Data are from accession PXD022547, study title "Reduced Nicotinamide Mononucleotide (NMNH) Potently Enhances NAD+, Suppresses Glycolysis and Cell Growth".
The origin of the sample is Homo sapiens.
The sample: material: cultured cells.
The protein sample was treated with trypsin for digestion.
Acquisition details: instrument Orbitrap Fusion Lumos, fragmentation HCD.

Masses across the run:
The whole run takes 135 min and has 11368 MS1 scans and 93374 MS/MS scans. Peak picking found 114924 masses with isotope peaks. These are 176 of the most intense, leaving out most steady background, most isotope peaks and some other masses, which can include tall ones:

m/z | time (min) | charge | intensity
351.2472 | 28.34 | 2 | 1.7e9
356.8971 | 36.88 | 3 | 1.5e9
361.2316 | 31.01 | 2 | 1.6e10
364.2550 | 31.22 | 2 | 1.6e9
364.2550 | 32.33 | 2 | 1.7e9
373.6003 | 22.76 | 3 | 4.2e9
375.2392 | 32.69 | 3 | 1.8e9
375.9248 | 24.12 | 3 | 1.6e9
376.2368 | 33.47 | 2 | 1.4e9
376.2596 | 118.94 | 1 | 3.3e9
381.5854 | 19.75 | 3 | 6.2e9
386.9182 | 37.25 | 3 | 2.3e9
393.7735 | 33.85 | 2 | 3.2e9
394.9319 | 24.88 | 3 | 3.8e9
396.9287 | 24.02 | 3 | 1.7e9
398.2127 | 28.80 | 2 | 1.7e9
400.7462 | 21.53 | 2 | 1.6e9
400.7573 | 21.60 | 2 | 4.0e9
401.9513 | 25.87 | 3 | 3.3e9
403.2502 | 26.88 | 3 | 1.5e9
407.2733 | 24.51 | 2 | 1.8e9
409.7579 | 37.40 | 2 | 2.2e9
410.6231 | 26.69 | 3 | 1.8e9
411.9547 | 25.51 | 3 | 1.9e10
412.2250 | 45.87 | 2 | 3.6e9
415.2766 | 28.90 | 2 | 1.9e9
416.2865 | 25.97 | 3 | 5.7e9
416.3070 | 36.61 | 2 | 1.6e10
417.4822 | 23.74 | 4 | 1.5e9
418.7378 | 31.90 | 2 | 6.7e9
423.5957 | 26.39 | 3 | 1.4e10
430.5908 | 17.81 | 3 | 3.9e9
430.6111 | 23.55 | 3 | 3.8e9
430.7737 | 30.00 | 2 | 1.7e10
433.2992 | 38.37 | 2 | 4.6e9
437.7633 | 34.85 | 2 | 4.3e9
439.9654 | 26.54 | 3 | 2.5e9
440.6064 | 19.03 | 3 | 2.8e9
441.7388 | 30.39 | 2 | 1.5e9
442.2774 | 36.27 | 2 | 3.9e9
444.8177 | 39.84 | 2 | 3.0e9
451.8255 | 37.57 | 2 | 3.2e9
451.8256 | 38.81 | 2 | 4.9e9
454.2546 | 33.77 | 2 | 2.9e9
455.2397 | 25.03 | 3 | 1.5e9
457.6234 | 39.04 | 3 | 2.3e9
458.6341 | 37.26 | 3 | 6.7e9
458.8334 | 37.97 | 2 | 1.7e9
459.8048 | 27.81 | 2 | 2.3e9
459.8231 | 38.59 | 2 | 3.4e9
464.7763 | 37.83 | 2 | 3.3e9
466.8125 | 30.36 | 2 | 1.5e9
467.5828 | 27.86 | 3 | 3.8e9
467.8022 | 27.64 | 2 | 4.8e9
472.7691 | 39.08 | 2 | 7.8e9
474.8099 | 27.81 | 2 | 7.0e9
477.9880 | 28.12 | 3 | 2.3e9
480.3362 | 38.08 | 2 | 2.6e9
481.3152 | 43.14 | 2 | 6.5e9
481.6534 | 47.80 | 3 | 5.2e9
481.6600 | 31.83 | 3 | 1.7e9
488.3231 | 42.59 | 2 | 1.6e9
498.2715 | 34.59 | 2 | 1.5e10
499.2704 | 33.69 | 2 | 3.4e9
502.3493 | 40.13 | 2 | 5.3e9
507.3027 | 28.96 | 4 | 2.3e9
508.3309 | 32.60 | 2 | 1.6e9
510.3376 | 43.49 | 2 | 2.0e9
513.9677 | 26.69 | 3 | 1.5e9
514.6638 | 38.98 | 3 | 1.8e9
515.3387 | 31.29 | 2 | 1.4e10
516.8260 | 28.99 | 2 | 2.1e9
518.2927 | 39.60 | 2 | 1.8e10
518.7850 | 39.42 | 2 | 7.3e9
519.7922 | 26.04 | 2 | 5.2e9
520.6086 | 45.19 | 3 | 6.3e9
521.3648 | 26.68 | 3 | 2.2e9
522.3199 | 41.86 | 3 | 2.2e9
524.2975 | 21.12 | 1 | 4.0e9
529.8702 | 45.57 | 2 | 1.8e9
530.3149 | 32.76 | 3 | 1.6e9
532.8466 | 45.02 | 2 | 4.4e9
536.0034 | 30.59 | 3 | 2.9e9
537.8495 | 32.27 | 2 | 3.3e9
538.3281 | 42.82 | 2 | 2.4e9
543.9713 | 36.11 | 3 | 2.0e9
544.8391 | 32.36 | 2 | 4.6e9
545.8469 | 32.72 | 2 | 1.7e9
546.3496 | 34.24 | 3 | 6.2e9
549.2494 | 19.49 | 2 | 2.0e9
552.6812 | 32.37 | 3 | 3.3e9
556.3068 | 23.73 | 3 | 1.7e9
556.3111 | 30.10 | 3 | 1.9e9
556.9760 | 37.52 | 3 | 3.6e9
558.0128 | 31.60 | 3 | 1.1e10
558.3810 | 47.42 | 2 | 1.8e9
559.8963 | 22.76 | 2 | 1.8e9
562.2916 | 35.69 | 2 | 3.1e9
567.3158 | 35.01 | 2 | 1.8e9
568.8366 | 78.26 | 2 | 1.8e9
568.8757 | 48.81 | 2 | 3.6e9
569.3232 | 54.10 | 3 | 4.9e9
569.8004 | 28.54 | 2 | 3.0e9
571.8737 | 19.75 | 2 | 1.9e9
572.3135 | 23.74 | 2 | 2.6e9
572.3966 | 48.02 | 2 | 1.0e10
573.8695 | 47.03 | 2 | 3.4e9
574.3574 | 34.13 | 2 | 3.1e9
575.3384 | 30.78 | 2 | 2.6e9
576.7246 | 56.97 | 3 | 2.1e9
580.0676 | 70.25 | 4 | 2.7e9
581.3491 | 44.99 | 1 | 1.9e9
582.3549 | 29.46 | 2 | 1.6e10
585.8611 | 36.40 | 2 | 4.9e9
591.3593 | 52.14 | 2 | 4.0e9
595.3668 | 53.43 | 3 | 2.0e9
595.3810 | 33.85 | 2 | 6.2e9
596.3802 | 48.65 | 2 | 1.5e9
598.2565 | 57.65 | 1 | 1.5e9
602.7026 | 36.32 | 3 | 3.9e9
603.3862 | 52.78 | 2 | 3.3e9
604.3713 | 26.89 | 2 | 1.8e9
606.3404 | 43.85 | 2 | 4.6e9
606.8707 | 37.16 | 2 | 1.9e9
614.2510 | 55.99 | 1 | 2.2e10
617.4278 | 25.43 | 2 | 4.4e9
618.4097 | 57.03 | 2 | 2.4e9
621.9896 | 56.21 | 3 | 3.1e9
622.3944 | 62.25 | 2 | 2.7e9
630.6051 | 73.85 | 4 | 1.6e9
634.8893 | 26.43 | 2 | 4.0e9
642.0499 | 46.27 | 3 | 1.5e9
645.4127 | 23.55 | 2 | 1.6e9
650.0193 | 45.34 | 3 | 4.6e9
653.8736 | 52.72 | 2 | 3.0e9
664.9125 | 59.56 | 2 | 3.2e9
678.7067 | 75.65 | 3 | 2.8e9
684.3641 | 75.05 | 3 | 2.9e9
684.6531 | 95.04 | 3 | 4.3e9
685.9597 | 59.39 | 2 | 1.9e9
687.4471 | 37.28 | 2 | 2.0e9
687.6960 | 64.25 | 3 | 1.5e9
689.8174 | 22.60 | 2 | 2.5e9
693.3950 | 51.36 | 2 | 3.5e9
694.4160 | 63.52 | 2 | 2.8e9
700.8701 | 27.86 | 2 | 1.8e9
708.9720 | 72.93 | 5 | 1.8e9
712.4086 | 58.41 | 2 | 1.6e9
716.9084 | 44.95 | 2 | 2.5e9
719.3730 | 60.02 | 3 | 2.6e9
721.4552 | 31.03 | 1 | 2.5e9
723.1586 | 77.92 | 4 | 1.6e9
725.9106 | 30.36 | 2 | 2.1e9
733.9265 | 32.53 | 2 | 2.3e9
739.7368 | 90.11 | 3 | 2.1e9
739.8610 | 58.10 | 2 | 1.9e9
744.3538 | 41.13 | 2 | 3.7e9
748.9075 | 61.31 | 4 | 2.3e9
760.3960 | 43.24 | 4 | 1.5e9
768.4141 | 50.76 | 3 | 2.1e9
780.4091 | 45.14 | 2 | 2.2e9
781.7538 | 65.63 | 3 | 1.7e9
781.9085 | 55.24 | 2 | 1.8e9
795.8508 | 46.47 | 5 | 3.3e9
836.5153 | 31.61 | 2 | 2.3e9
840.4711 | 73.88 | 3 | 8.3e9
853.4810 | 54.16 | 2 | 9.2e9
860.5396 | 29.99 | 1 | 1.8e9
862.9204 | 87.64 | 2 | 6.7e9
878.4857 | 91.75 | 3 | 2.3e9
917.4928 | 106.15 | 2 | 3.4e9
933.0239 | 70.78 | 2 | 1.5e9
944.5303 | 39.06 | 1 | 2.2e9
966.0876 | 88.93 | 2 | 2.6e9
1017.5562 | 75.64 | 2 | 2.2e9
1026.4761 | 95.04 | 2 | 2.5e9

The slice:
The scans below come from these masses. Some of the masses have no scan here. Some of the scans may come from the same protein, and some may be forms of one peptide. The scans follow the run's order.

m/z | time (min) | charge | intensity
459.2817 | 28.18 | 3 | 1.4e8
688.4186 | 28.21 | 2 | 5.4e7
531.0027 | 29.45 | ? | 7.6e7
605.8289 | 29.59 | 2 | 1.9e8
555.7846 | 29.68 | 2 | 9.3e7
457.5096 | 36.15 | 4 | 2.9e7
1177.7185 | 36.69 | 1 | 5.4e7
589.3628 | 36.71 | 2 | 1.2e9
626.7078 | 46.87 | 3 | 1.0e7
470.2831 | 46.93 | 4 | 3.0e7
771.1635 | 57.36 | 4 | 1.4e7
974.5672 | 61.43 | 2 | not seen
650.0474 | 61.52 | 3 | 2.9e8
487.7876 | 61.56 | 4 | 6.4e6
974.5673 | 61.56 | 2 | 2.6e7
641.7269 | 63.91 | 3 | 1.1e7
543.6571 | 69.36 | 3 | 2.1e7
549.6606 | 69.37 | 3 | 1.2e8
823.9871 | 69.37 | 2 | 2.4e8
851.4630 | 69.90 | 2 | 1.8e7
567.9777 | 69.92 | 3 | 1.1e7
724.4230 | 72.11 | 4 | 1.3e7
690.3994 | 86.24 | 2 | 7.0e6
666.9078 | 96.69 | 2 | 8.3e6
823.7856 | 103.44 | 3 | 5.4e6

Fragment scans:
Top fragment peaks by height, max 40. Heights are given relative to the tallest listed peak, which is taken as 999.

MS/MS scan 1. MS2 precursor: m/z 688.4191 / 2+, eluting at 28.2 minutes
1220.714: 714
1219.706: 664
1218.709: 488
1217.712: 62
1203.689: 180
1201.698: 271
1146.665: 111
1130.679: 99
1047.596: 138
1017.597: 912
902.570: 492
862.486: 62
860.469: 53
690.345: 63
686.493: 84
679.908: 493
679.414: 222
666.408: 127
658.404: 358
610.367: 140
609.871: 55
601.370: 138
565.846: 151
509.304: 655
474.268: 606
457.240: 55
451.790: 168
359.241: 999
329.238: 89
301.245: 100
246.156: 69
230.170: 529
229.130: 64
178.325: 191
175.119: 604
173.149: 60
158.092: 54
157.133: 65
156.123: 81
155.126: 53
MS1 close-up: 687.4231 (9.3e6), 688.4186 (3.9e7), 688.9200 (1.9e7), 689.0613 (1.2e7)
Rank 1: [+229.1629]-VK[+229.1629]TDDIAR
Confidence: confident
Runners-up: nothing close
Source protein: Protein FAM98B (FAM98B, Q52LJ0)
Ion assignments:
- 158.092: y1-NH3
- 175.119: y1
- 229.130: y2-NH3
- 230.170: cleaved tag
- 246.156: y2
- 301.245: a1
- 329.238: b1
- 359.241: y3
- 451.790: b4²⁺
- 457.240: y4-NH3
- 474.268: y4
- 509.304: b5²⁺
- 565.846: b6²⁺
- 601.370: b7²⁺
- 679.414: prec-H2O²⁺
- 679.908: prec-NH3²⁺
- 686.493: b2
- 690.345: y6
- 902.570: b4
- 1017.597: b5
- 1047.596: y7
- 1130.679: b6

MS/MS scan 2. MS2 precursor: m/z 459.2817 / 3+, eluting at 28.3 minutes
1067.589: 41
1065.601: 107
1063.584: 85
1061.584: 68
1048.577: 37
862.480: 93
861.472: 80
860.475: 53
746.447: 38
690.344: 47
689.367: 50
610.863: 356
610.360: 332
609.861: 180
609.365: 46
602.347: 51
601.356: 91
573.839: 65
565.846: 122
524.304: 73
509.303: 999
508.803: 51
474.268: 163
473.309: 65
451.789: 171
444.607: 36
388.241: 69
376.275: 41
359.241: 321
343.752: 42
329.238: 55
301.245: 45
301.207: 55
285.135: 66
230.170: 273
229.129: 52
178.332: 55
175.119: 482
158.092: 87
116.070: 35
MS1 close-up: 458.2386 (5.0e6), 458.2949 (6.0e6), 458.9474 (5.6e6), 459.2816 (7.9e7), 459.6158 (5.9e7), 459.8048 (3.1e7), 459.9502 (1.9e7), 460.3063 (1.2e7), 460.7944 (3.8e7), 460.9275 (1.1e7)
The same neutral mass as scan 1, in a different charge state and at about the same time. Recurring here: scan 1's b1, b4²⁺, b5²⁺, b6²⁺, y1, y3, y4 and y6.
Rank 1: [+229.1629]-VK[+229.1629]TDDIAR
Confidence: confident
Runners-up: nothing close
Source protein: Protein FAM98B (FAM98B, Q52LJ0)
Ion assignments:
- 158.092: y1-NH3
- 175.119: y1
- 229.129: y2-NH3
- 230.170: cleaved tag
- 301.245: a1
- 329.238: b1
- 343.752: b2²⁺
- 359.241: y3
- 451.789: b4²⁺
- 474.268: y4
- 509.303: b5²⁺
- 524.304: y7²⁺
- 565.846: b6²⁺
- 689.367: int. K[+229.1629]TDD
- 690.344: y6

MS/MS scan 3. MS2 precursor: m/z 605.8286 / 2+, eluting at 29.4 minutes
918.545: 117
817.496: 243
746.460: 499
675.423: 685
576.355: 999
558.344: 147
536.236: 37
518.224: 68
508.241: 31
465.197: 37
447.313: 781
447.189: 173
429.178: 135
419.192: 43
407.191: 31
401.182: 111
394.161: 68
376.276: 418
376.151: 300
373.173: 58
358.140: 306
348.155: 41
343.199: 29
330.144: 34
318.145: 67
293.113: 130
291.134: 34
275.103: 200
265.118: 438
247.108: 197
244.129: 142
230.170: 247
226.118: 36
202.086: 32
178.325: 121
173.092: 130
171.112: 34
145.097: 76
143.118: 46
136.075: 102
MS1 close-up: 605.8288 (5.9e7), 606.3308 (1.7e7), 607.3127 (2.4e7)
Rank 1: EYTAAVEAK[+229.1629]
Confidence: confident
Runners-up: nothing close
Source protein: Prohibitin-2 (PHB2, Q99623)
Ion assignments:
- 136.075: Y immonium
- 143.118: int. AV-CO
- 145.097: int. TA-CO
- 171.112: int. AV
- 173.092: int. TA
- 226.118: int. TAA-H2O
- 230.170: cleaved tag
- 244.129: int. TAA
- 265.118: a2
- 275.103: b2-H2O
- 293.113: b2
- 343.199: int. TAAV
- 376.151: b3-H2O
- 376.276: y1
- 394.161: b3
- 407.191: int. YTAA
- 447.189: b4-H2O
- 447.313: y2
- 465.197: b4
- 508.241: a5
- 518.224: b5-H2O
- 536.236: b5
- 558.344: y3-H2O
- 576.355: y3
- 675.423: y4
- 746.460: y5
- 817.496: y6
- 918.545: y7

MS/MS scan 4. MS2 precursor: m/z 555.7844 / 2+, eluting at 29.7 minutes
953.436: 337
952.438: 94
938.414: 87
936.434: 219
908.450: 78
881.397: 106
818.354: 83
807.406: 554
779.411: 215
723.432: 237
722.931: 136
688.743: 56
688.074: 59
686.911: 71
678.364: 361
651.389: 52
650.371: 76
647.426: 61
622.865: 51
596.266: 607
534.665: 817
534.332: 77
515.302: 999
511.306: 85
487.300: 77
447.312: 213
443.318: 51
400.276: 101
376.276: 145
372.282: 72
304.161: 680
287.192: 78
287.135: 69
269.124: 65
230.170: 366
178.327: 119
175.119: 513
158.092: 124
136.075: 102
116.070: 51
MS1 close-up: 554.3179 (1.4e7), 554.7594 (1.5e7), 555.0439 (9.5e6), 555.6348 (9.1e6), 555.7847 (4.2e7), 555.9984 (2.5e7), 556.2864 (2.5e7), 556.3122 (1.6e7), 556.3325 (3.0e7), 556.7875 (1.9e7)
Rank 1: [+229.1629]-GLDYEER
Confidence: confident
Runners-up: nothing close
Source protein: Prohibitin-2 (PHB2, Q99623)
Ion assignments:
- 136.075: Y immonium
- 158.092: y1-NH3
- 175.119: y1
- 230.170: cleaved tag
- 287.135: y2-NH3
- 287.192: b1
- 304.161: y2
- 372.282: a2
- 400.276: b2
- 515.302: b3
- 596.266: y4
- 650.371: a4
- 678.364: b4
- 779.411: a5
- 807.406: b5

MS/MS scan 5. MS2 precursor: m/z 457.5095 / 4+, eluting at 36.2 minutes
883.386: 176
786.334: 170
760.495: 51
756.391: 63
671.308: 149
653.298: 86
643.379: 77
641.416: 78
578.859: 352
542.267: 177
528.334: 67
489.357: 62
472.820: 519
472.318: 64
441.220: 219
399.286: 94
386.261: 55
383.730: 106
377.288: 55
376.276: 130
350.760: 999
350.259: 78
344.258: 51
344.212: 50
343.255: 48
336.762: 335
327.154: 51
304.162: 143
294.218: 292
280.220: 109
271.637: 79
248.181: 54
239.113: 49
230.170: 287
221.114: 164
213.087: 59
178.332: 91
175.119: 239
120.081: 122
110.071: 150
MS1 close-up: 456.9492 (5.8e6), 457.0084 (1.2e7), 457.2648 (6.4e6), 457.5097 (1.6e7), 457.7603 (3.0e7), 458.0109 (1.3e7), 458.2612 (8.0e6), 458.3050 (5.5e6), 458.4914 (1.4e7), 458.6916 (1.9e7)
Rank 1: [+229.1629]-K[+229.1629]LPFPDETHER
Confidence: confident
Runners-up: nothing close
Source protein: GPI-anchor transamidase component GPAA1 (GPAA1, O43292)
Ion assignments:
- 110.071: H immonium
- 120.081: F immonium
- 175.119: y1
- 213.087: int. PD
- 221.114: y3²⁺
- 230.170: cleaved tag
- 239.113: int. TH
- 271.637: y4²⁺
- 294.218: b1²⁺
- 304.162: y2
- 327.154: y5-H2O²⁺
- 350.760: b2²⁺
- 399.286: b3²⁺
- 441.220: y3
- 472.820: b4²⁺
- 542.267: y4
- 578.859: b6²⁺
- 643.379: b7²⁺
- 653.298: y5-H2O
- 671.308: y5
- 786.334: y6
- 883.386: y7

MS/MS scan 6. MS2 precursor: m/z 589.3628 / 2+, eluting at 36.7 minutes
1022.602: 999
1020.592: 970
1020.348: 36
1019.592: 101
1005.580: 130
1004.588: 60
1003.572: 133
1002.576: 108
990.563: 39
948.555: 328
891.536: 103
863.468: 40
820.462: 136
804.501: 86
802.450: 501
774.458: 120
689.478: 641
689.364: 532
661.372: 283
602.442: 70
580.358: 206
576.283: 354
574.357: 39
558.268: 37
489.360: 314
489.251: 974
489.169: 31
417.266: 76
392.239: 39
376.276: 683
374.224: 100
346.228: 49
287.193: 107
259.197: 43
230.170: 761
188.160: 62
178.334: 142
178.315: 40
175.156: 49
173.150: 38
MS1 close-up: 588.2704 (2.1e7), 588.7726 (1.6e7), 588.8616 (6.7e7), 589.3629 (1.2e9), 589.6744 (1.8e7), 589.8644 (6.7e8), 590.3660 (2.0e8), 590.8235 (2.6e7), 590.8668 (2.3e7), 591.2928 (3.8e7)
Rank 1: [+229.1629]-GSDSLIK[+229.1629]
Confidence: confident
Runners-up: nothing close
Source protein: Prohibitin-2 (PHB2, Q99623) (or a close relative)
Ion assignments:
- 230.170: cleaved tag
- 259.197: a1
- 287.193: b1
- 346.228: a2
- 374.224: b2
- 376.276: y1
- 489.251: b3
- 489.360: y2
- 558.268: b4-H2O
- 576.283: b4
- 580.358: prec-H2O²⁺
- 602.442: y3
- 661.372: a5
- 689.364: b5
- 689.478: y4
- 774.458: a6
- 802.450: b6
- 804.501: y5
- 891.536: y6

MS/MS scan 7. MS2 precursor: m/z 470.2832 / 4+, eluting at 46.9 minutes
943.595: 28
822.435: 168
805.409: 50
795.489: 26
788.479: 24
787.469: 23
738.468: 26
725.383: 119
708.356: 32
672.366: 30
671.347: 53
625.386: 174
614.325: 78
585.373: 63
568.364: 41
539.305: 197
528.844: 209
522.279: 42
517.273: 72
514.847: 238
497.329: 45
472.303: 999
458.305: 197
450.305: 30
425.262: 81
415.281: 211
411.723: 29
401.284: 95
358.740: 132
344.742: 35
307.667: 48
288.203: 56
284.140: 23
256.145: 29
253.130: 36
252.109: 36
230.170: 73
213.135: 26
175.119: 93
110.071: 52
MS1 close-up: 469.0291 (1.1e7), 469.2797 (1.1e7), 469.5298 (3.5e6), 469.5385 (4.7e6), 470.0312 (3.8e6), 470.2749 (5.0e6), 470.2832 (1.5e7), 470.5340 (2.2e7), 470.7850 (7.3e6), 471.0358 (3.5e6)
Rank 1: [+229.1629]-EK[+229.1629]LNIPWNHIR
Confidence: confident
Runners-up: nothing close
Source protein: L-aminoadipate-semialdehyde dehydrogenase-phosphopantetheinyl transferase (AASDHPPT, Q9NRN7)
Ion assignments:
- 110.071: H immonium
- 175.119: y1
- 213.135: y3²⁺
- 230.170: cleaved tag
- 252.109: int. NH
- 256.145: int. PW-CO
- 284.140: int. PW
- 288.203: y2
- 358.740: b2²⁺
- 411.723: y6²⁺
- 415.281: b3²⁺
- 425.262: y3
- 472.303: b4²⁺
- 522.279: y4-NH3
- 528.844: b5²⁺
- 539.305: y4
- 568.364: b6-H2O²⁺
- 708.356: y5-NH3
- 725.383: y5
- 805.409: y6-NH3
- 822.435: y6
- 943.595: b4

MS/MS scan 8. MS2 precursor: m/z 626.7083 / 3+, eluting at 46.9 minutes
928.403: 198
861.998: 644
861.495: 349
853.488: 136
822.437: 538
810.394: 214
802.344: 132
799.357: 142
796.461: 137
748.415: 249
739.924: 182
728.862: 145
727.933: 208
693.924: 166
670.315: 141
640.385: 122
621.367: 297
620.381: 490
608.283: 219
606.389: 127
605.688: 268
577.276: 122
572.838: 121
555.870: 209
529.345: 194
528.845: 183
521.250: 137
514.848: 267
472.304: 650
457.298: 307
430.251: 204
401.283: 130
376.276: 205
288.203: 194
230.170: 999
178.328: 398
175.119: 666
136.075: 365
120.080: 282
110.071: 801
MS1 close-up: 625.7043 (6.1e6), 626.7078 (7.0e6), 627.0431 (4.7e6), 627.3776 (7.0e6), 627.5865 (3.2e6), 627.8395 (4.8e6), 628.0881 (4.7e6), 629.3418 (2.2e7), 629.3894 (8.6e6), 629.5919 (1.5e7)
Same neutral mass as scan 7, at another charge and at about the same time. Shared peaks include scan 7's b4²⁺, b5²⁺, y1, y2 and y6.
Rank 1: [+229.1629]-EK[+229.1629]LNIPWNHIR
Confidence: likely
Runners-up: nothing close
Source protein: L-aminoadipate-semialdehyde dehydrogenase-phosphopantetheinyl transferase (AASDHPPT, Q9NRN7), if the peptide is right
Ion assignments:
- 110.071: H immonium
- 175.119: y1
- 230.170: cleaved tag
- 288.203: y2
- 472.304: b4²⁺
- 528.845: b5²⁺
- 529.345: b5²⁺ M+1
- 822.437: y6

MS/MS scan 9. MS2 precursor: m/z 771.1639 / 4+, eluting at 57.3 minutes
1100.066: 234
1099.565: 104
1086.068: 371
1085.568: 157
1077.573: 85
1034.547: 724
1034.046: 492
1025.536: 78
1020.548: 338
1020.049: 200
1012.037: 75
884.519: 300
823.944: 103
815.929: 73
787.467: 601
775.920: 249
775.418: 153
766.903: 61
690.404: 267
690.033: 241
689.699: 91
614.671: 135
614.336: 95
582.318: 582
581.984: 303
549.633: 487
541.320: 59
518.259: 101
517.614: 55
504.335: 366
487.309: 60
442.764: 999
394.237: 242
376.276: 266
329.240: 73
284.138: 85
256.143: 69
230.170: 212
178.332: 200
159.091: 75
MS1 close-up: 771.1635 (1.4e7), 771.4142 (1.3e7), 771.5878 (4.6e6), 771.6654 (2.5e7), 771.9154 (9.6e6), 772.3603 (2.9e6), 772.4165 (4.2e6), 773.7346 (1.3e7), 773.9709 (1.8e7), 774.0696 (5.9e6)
Rank 1: [+229.1629]-VPDRGGRPNEIEPPPPEMPPWQK[+229.1629]
Confidence: confident
Runners-up: nothing close
Source protein: Protein FAM98B (FAM98B, Q52LJ0) (or a close relative)
Ion assignments:
- 159.091: W immonium
- 230.170: cleaved tag
- 256.143: int. PW-CO
- 284.138: int. PW
- 329.240: b1
- 376.276: y1
- 394.237: y4²⁺
- 442.764: y5²⁺
- 487.309: y2-NH3
- 504.335: y2
- 518.259: int. PPPPE
- 541.320: b3
- 549.633: b13³⁺
- 581.984: b14³⁺
- 582.318: b14³⁺ M+1
- 614.336: b15³⁺
- 614.671: b15³⁺ M+1
- 689.699: b17³⁺
- 775.418: b12²⁺
- 775.920: b12²⁺ M+1
- 787.467: y4
- 823.944: b13²⁺
- 884.519: y5
- 1025.536: b17-NH3²⁺
- 1034.046: b17²⁺
- 1034.547: b17²⁺ M+1
- 1099.565: b18²⁺
- 1100.066: b18²⁺ M+1

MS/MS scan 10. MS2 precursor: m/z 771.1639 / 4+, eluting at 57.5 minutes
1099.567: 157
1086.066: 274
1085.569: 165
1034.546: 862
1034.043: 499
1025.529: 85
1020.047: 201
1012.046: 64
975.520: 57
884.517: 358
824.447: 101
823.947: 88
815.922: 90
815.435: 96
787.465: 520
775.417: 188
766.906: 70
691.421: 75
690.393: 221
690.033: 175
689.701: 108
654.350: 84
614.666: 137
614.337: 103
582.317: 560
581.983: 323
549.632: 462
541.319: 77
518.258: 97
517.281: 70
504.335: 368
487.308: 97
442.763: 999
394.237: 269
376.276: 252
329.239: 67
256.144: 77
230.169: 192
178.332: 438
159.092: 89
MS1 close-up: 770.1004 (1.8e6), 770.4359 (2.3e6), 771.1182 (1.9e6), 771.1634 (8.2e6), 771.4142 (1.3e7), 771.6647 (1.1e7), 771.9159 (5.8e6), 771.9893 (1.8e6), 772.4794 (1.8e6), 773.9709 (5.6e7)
Same precursor as scan 9 and at about the same time. Shared peaks include that scan's b17³⁺, b18²⁺, y1, y2, y4, y4²⁺, y5 and y5²⁺.
Rank 1: [+229.1629]-VPDRGGRPNEIEPPPPEMPPWQK[+229.1629]
Confidence: confident
Runners-up: nothing close
Source protein: Protein FAM98B (FAM98B, Q52LJ0) (or a close relative)
Ion assignments:
- 159.092: W immonium
- 230.169: cleaved tag
- 329.239: b1
- 376.276: y1
- 394.237: y4²⁺
- 442.763: y5²⁺
- 487.308: y2-NH3
- 504.335: y2
- 517.281: b12³⁺
- 518.258: int. PPPPE
- 541.319: b3
- 549.632: b13³⁺
- 581.983: b14³⁺
- 582.317: b14³⁺ M+1
- 614.337: b15³⁺
- 614.666: b15³⁺ M+1
- 654.350: b10²⁺
- 689.701: b17³⁺
- 690.033: b17³⁺ M+1
- 766.906: y11²⁺
- 775.417: b12²⁺
- 787.465: y4
- 815.435: b13-NH3²⁺
- 823.947: b13²⁺
- 824.447: b13²⁺ M+1
- 884.517: y5
- 1025.529: b17-NH3²⁺
- 1034.043: b17²⁺
- 1034.546: b17²⁺ M+1
- 1099.567: b18²⁺

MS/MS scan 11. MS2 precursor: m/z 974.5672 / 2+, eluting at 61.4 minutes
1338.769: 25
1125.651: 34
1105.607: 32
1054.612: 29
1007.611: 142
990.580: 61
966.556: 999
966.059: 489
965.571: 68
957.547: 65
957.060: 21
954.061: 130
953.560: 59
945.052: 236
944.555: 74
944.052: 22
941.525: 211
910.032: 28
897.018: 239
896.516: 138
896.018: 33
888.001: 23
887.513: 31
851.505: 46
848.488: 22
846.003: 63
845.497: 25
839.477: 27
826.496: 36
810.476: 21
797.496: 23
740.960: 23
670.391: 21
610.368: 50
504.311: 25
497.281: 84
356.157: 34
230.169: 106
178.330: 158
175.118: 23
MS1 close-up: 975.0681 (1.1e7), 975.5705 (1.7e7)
Rank 1: [+42.0106]-AQNLK[+229.1629]DLAGRLPAGPR
Confidence: confident
Runners-up: nothing close
Source protein: Prohibitin-2 (PHB2, Q99623)
Ion assignments:
- 175.118: y1
- 230.169: cleaved tag
- 356.157: b3
- 497.281: y5
- 504.311: y10²⁺
- 610.368: y6
- 810.476: b13²⁺
- 826.496: b5
- 845.497: y14-NH3²⁺
- 887.513: b15²⁺
- 941.525: b6
- 965.571: prec-H2O²⁺
- 966.059: prec-NH3²⁺
- 966.556: prec-NH3²⁺ M+1
- 990.580: y10-NH3
- 1007.611: y10
- 1054.612: b7
- 1105.607: y11-NH3
- 1125.651: b8
- 1338.769: b10

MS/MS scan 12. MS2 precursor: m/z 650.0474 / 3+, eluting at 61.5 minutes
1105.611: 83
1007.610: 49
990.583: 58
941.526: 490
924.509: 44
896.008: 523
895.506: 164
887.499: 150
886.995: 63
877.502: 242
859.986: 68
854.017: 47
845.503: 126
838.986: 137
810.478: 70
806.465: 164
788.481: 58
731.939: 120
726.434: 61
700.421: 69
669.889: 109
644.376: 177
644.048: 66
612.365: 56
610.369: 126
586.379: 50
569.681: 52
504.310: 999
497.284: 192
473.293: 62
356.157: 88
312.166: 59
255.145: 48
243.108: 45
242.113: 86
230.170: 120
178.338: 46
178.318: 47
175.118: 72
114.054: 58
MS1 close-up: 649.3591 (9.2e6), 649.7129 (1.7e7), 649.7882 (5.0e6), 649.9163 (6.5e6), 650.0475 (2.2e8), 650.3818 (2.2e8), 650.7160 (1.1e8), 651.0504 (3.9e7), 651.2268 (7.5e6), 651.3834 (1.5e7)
Same neutral mass as scan 11, at another charge and at about the same time. Shared peaks include that scan's b3, b6, b13²⁺, y1, y5, y6, y10 and y10²⁺.
Rank 1: [+42.0106]-AQNLK[+229.1629]DLAGRLPAGPR
Confidence: confident
Runners-up: nothing close
Source protein: Prohibitin-2 (PHB2, Q99623)
Ion assignments:
- 114.054: b1
- 175.118: y1
- 230.170: cleaved tag
- 242.113: b2
- 243.108: int. QN
- 255.145: y2-NH3
- 312.166: y3-NH3
- 356.157: b3
- 473.293: int. K[+229.1629]D
- 497.284: y5
- 504.310: y10²⁺
- 569.681: y14³⁺
- 586.379: int. LK[+229.1629]D
- 610.369: y6
- 612.365: y15³⁺
- 644.048: prec-H2O³⁺
- 644.376: prec-NH3³⁺
- 669.889: b10²⁺
- 700.421: int. NLK[+229.1629]D
- 726.434: b11²⁺
- 731.939: y12-NH3²⁺
- 788.481: y13-NH3²⁺
- 806.465: y8-NH3
- 810.478: b13²⁺
- 838.986: b14²⁺
- 845.503: y14-NH3²⁺
- 854.017: y14²⁺
- 877.502: y9-NH3
- 941.526: b6
- 990.583: y10-NH3
- 1007.610: y10
- 1105.611: y11-NH3

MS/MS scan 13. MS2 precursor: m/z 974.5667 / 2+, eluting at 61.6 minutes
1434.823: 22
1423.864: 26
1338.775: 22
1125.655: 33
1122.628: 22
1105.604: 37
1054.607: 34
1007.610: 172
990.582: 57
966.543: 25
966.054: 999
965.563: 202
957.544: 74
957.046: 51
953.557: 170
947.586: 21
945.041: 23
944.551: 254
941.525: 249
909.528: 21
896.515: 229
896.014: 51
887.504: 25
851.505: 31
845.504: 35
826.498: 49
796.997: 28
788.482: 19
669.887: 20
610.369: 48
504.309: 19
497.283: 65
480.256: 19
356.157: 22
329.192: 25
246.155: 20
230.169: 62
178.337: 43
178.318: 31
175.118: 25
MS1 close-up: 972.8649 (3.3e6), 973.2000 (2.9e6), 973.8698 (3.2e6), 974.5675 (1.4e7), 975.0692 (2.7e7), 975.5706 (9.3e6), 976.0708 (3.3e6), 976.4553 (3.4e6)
The same precursor as scan 11 and at about the same time. The peaks in common include scan 11's b8, b10, b15²⁺, y1, y5, y6, y10 and y10²⁺.
Rank 1: [+42.0106]-AQNLK[+229.1629]DLAGRLPAGPR
Confidence: confident
Runners-up: nothing close
Source protein: Prohibitin-2 (PHB2, Q99623)
Ion assignments:
- 175.118: y1
- 230.169: cleaved tag
- 329.192: y3
- 356.157: b3
- 480.256: y5-NH3
- 497.283: y5
- 504.309: y10²⁺
- 610.369: y6
- 669.887: b10²⁺
- 788.482: y13-NH3²⁺
- 796.997: y13²⁺
- 826.498: b5
- 845.504: y14-NH3²⁺
- 887.504: b15²⁺
- 909.528: y15-NH3²⁺
- 941.525: b6
- 965.563: prec-H2O²⁺
- 966.054: prec-NH3²⁺
- 990.582: y10-NH3
- 1007.610: y10
- 1054.607: b7
- 1105.604: y11-NH3
- 1122.628: y11
- 1125.655: b8
- 1338.775: b10
- 1434.823: b11-NH3

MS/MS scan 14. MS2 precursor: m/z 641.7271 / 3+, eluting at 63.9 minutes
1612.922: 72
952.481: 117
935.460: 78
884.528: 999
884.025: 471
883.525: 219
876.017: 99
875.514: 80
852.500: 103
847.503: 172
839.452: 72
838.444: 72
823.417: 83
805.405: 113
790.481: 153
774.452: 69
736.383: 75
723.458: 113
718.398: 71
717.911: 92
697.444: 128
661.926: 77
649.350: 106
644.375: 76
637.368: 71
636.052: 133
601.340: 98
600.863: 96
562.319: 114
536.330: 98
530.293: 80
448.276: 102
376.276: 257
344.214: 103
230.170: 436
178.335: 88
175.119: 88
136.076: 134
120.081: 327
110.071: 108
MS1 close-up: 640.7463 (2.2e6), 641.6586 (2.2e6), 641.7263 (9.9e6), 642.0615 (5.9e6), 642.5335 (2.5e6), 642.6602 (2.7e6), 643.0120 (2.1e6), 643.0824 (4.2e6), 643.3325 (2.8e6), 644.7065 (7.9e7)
Rank 1: [+229.1629]-NWALK[+229.1629]ESFIK[+229.1629]
Confidence: confident
Runners-up: nothing close
Source protein: L-aminoadipate-semialdehyde dehydrogenase-phosphopantetheinyl transferase (AASDHPPT, Q9NRN7)
Ion assignments:
- 120.081: F immonium
- 230.170: cleaved tag
- 344.214: b1
- 376.276: y1
- 530.293: b2
- 600.863: b6²⁺
- 636.052: prec-NH3³⁺
- 644.375: b7²⁺
- 661.926: y7²⁺
- 697.444: y8²⁺
- 717.911: b8²⁺
- 723.458: y4
- 774.452: b9²⁺
- 790.481: y9²⁺
- 852.500: y5
Apparently also in the isolation window: [+229.1629]-AFNSSSFNSNTFLTR (3+, m/z 641.32): y1 175.119, b2 448.276, b3 562.319, y5 637.368, b4 649.350, b5 736.383, b6 823.417, y7 838.444, y8 952.481

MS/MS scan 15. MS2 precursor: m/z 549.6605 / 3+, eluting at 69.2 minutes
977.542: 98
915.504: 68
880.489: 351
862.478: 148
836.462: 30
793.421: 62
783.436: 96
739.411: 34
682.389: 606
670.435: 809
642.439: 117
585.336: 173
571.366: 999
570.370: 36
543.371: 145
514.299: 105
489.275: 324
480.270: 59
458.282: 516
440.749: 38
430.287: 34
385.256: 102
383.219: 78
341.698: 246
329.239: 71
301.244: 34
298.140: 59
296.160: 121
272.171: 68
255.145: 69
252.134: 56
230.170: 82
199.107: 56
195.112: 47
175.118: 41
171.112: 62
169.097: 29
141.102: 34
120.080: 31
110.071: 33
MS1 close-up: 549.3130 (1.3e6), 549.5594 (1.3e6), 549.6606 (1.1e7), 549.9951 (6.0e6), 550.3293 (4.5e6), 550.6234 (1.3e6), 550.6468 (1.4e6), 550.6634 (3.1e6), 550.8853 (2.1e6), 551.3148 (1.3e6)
Rank 1: [+229.1629]-VELVPPTPAEIPR
Confidence: confident
Runners-up: nothing close
Source protein: ATP synthase F(0) complex subunit g, mitochondrial (ATP5MG, O75964) (or a close relative)
Ion assignments:
- 141.102: int. PA-CO
- 169.097: int. PA
- 171.112: int. PT-CO
- 175.118: y1
- 195.112: int. PP
- 199.107: int. PT
- 230.170: cleaved tag
- 255.145: y2-NH3
- 272.171: y2
- 296.160: int. PPT
- 298.140: int. PAE
- 301.244: a1
- 329.239: b1
- 341.698: y6²⁺
- 383.219: y7-H2O²⁺
- 385.256: y3
- 430.287: a2
- 440.749: y8²⁺
- 458.282: b2
- 480.270: y9-H2O²⁺
- 489.275: y9²⁺
- 514.299: y4
- 543.371: a3
- 571.366: b3
- 585.336: y5
- 642.439: a4
- 670.435: b4
- 682.389: y6
- 783.436: y7
- 862.478: y8-H2O
- 880.489: y8
- 977.542: y9

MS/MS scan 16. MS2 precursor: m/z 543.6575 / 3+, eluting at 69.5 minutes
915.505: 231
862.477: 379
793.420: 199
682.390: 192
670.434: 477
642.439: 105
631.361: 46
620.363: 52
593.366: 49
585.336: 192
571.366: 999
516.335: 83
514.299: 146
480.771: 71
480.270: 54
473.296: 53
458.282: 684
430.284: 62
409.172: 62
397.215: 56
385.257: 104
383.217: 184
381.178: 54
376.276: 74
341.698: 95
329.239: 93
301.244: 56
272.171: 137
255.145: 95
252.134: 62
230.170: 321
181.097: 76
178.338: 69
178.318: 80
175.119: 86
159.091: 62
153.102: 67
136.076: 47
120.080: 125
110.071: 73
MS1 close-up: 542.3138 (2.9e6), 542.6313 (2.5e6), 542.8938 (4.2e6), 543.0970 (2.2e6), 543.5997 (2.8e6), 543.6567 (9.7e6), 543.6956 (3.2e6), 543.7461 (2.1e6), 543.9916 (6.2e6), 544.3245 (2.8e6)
Relative to scan 15, the neutral mass is about 18.01 Da lighter. The peaks in common include that scan's b4, y1, y2, y3, y4, y5, y6 and y6²⁺. Shifted by that mass, divided by the ion's charge: scan 15's y8 to 862.477, y9²⁺ to 480.270.
Rank 1: [+229.1629]-VELVPPT[-18.0106]PAEIPR
Confidence: probable
Runners-up: nothing close
Source protein: ATP synthase F(0) complex subunit g, mitochondrial (ATP5MG, O75964) (or a close relative)
Ion assignments:
- 153.102: int. PT[-18.0106]-CO
- 175.119: y1
- 181.097: int. PT[-18.0106]
- 230.170: cleaved tag
- 252.134: int. T[-18.0106]PA
- 255.145: y2-NH3
- 272.171: y2
- 301.244: a1
- 329.239: b1
- 341.698: y6²⁺
- 381.178: int. T[-18.0106]PAE
- 383.217: y7²⁺
- 385.257: y3
- 430.284: a2
- 458.282: b2
- 480.270: y9²⁺
- 514.299: y4
- 571.366: b3
- 585.336: y5
- 642.439: a4
- 670.434: b4
- 682.390: y6
- 862.477: y8

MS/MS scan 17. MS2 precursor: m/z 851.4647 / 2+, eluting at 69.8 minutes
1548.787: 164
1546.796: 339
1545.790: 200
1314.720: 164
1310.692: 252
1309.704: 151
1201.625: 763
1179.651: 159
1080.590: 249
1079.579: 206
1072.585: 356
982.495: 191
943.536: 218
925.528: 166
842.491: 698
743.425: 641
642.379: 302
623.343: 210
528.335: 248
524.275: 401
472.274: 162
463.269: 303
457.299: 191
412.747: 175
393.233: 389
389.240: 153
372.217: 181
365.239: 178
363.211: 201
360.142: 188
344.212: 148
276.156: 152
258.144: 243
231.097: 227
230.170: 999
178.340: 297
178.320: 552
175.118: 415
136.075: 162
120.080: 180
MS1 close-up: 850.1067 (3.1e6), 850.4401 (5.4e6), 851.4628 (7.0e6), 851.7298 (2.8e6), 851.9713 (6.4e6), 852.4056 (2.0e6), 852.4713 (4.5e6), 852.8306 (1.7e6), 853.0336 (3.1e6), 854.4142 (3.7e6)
Rank 1: [+229.1629]-YMVSGTNVYGILR
Confidence: probable
Runners-up: nothing close
Source protein: GPI-anchor transamidase component GPAA1 (GPAA1, O43292)
Ion assignments:
- 136.075: Y immonium
- 175.118: y1
- 230.170: cleaved tag
- 365.239: a1
- 393.233: b1
- 524.275: b2
- 623.343: b3
- 982.495: b7
- 1079.579: y10
- 1080.590: y10 M+1
- 1309.704: y12

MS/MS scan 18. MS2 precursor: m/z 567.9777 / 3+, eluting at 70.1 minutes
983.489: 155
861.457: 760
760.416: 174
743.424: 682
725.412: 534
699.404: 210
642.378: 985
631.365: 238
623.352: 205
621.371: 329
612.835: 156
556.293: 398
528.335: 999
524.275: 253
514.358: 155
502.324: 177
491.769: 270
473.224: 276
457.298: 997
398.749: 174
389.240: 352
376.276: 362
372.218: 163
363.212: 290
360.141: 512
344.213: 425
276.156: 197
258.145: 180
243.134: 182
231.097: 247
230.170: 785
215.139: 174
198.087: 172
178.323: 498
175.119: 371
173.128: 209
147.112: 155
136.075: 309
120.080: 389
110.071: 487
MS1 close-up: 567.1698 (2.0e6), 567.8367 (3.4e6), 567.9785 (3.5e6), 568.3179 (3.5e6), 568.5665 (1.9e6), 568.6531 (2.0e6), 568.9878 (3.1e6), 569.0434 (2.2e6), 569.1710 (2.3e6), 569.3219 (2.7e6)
The same neutral mass as scan 17, at another charge and at about the same time. Recurring here: scan 17's b2, b3 and y1.
Rank 1: [+229.1629]-YMVSGTNVYGILR
Confidence: probable
Runners-up: nothing close
Source protein: GPI-anchor transamidase component GPAA1 (GPAA1, O43292)
Ion assignments:
- 136.075: Y immonium
- 175.119: y1
- 230.170: cleaved tag
- 524.275: b2
- 621.371: y5
- 623.352: b3

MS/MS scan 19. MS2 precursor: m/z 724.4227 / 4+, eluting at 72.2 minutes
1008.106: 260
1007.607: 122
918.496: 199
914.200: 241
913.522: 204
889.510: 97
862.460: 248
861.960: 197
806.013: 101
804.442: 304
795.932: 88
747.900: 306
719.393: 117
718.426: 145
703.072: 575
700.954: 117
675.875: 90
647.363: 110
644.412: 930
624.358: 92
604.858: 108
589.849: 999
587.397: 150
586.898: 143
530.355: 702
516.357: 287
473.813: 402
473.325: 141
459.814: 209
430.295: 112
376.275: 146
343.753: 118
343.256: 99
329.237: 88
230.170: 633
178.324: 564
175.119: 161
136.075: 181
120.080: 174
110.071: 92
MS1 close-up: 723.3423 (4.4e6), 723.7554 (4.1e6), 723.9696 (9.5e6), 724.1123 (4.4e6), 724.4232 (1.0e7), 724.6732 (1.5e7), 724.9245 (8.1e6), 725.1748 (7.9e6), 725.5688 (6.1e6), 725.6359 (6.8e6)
Rank 1: [+229.1629]-VK[+229.1629]PYIIDLGSGN[+0.9840]GTFLNNK[+229.1629]R
Confidence: probable
Runners-up: nothing close
Source protein: Smad nuclear-interacting protein 1 (SNIP1, Q8TAD8)
Ion assignments:
- 120.080: F immonium
- 136.075: Y immonium
- 175.119: y1
- 230.170: cleaved tag
- 329.237: b1
- 343.753: b2²⁺
- 473.813: b4²⁺
- 530.355: b5²⁺
- 586.898: b6²⁺
- 587.397: b6²⁺ M+1
- 589.849: y8²⁺
- 644.412: b7²⁺
- 647.363: y9²⁺
- 675.875: y10²⁺
- 700.954: b8²⁺
- 719.393: y11²⁺
- 747.900: y12²⁺
- 795.932: y13-NH3²⁺
- 804.442: y13²⁺
- 861.960: y14²⁺
- 862.460: y14²⁺ M+1
- 918.496: y15²⁺

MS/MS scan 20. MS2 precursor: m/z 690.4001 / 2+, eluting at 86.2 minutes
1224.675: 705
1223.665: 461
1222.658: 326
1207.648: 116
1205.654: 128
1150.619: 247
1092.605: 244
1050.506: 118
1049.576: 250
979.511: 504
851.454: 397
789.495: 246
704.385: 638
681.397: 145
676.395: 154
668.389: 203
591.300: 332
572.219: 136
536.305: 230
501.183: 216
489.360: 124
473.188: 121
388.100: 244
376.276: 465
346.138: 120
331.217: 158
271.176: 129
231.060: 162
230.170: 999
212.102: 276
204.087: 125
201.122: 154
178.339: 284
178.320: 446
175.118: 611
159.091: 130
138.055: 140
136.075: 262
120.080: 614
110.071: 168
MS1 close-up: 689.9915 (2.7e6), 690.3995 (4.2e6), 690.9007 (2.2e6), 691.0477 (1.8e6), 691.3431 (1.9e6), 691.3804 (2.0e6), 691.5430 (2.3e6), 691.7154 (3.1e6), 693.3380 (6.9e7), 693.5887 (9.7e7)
Rank 1: [+229.1629]-TMEIFQLLR
Confidence: confident
Runners-up: nothing close
Source protein: Mediator of RNA polymerase II transcription subunit 30 (MED30, Q96HR3)
Ion assignments:
- 120.080: F immonium
- 175.118: y1
- 230.170: cleaved tag
- 271.176: y2-NH3
- 331.217: b1
- 591.300: b3
- 681.397: prec-H2O²⁺
- 704.385: b4
- 789.495: y6
- 851.454: b5
- 979.511: b6
- 1049.576: y8
- 1092.605: b7

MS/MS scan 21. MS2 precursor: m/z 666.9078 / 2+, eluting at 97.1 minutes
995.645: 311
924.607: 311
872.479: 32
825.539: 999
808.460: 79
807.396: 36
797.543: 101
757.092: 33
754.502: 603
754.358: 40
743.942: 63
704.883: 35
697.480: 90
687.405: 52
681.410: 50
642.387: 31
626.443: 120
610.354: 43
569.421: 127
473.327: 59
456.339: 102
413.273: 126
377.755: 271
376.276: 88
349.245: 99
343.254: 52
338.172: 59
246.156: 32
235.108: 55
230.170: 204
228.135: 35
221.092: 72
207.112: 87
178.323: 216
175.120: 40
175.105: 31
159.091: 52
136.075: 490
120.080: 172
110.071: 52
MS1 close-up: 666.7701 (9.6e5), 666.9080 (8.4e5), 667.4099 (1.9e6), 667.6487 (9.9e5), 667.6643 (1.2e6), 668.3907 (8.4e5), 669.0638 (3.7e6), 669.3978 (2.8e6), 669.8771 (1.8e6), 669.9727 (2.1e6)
Rank 1: [+229.1629]-LLLGAGAVAYGV
Confidence: confident
Runners-up: nothing close
Source protein: Prohibitin-2 (PHB2, Q99623)
Ion assignments:
- 136.075: Y immonium
- 175.105: y2
- 207.112: int. AY-CO
- 221.092: int. YG
- 228.135: int. GAV
- 230.170: cleaved tag
- 235.108: int. AY
- 338.172: y3
- 343.254: b1
- 456.339: b2
- 569.421: b3
- 626.443: b4
- 697.480: b5
- 754.502: b6
- 797.543: a7
- 825.539: b7
- 924.607: b8
- 995.645: b9

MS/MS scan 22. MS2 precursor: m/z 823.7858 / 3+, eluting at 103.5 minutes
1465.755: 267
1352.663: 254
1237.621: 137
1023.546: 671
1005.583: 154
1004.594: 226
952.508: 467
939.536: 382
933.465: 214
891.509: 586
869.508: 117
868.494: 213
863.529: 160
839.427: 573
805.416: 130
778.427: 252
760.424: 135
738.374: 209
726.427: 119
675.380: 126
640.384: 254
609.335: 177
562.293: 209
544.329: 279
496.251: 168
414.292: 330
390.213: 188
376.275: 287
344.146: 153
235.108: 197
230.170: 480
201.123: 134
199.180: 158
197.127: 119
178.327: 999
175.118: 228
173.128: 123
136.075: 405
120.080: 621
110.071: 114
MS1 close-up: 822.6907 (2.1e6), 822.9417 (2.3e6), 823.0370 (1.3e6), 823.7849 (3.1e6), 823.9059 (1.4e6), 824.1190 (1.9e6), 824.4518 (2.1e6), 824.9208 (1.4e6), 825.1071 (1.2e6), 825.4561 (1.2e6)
Rank 1: AK[+229.1629]DFSLILDDVAITELSFSR
Confidence: confident
Runners-up: nothing close
Source protein: Prohibitin-2 (PHB2, Q99623)
Ion assignments:
- 120.080: F immonium
- 173.128: int. SL-CO
- 175.118: y1
- 201.123: int. SL
- 230.170: cleaved tag
- 235.108: int. FS
- 344.146: int. LDD
- 496.251: y4
- 544.329: b3
- 609.335: y5
- 738.374: y6
- 760.424: b5-H2O
- 778.427: b5
- 839.427: y7
- 891.509: b6
- 952.508: y8
- 1004.594: b7
- 1023.546: y9
- 1352.663: y12
- 1465.755: y13

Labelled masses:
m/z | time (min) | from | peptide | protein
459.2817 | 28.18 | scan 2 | [+229.1629]-VK[+229.1629]TDDIAR | FAM98B
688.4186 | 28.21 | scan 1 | [+229.1629]-VK[+229.1629]TDDIAR | FAM98B
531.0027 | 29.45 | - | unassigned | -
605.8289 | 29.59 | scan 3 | EYTAAVEAK[+229.1629] | PHB2
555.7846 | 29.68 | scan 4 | [+229.1629]-GLDYEER | PHB2
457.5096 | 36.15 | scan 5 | [+229.1629]-K[+229.1629]LPFPDETHER | GPAA1
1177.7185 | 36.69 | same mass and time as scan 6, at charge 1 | [+229.1629]-GSDSLIK[+229.1629] | PHB2 (or a close relative)
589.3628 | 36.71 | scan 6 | [+229.1629]-GSDSLIK[+229.1629] | PHB2 (or a close relative)
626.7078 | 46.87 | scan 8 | [+229.1629]-EK[+229.1629]LNIPWNHIR (uncertain) | AASDHPPT, if the peptide is right
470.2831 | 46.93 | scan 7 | [+229.1629]-EK[+229.1629]LNIPWNHIR | AASDHPPT
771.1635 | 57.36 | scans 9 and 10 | [+229.1629]-VPDRGGRPNEIEPPPPEMPPWQK[+229.1629] | FAM98B (or a close relative)
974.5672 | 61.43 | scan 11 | [+42.0106]-AQNLK[+229.1629]DLAGRLPAGPR | PHB2
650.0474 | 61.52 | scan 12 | [+42.0106]-AQNLK[+229.1629]DLAGRLPAGPR | PHB2
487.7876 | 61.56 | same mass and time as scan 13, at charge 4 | [+42.0106]-AQNLK[+229.1629]DLAGRLPAGPR | PHB2
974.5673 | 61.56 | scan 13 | [+42.0106]-AQNLK[+229.1629]DLAGRLPAGPR | PHB2
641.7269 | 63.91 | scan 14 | [+229.1629]-NWALK[+229.1629]ESFIK[+229.1629] | AASDHPPT
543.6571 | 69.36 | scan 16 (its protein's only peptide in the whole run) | [+229.1629]-VELVPPT[-18.0106]PAEIPR | ATP5MG (or a close relative) (rests on one peptide)
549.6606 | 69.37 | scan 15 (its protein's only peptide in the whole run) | [+229.1629]-VELVPPTPAEIPR | ATP5MG (or a close relative) (rests on one peptide)
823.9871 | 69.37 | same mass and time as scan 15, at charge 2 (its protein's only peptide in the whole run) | [+229.1629]-VELVPPTPAEIPR | ATP5MG (or a close relative) (rests on one peptide)
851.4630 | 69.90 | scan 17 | [+229.1629]-YMVSGTNVYGILR | GPAA1
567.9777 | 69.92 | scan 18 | [+229.1629]-YMVSGTNVYGILR | GPAA1
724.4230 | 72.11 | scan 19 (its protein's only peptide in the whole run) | [+229.1629]-VK[+229.1629]PYIIDLGSGN[+0.9840]GTFLNNK[+229.1629]R | SNIP1 (rests on one peptide)
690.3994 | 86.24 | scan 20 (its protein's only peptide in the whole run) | [+229.1629]-TMEIFQLLR | MED30 (rests on one peptide)
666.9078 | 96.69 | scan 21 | [+229.1629]-LLLGAGAVAYGV | PHB2
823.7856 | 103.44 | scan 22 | AK[+229.1629]DFSLILDDVAITELSFSR | PHB2

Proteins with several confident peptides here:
- Scans 1, 2, 9 and 10: 2 peptides of Protein FAM98B (FAM98B, Q52LJ0). These scans cover residues 244-251 and 305-327 of its 433 residues. 1 of the peptides could also come from a close relative.
- Scans 3, 4, 6, 11, 12, 13, 21 and 22: 6 peptides of Prohibitin-2 (PHB2, Q99623). These scans cover residues 2-17, 25-36, 125-131, 172-200 and 290-296 of its 299 residues. 1 of the peptides could also come from a close relative.
- Scans 5, 17 and 18: 2 peptides of GPI-anchor transamidase component GPAA1 (GPAA1, O43292). These scans cover residues 111-134 of its 621 residues.
- Scans 7 and 14: 2 peptides of L-aminoadipate-semialdehyde dehydrogenase-phosphopantetheinyl transferase (AASDHPPT, Q9NRN7). These scans cover residues 73-83 and 176-185 of its 309 residues. Scan 8 may belong here too.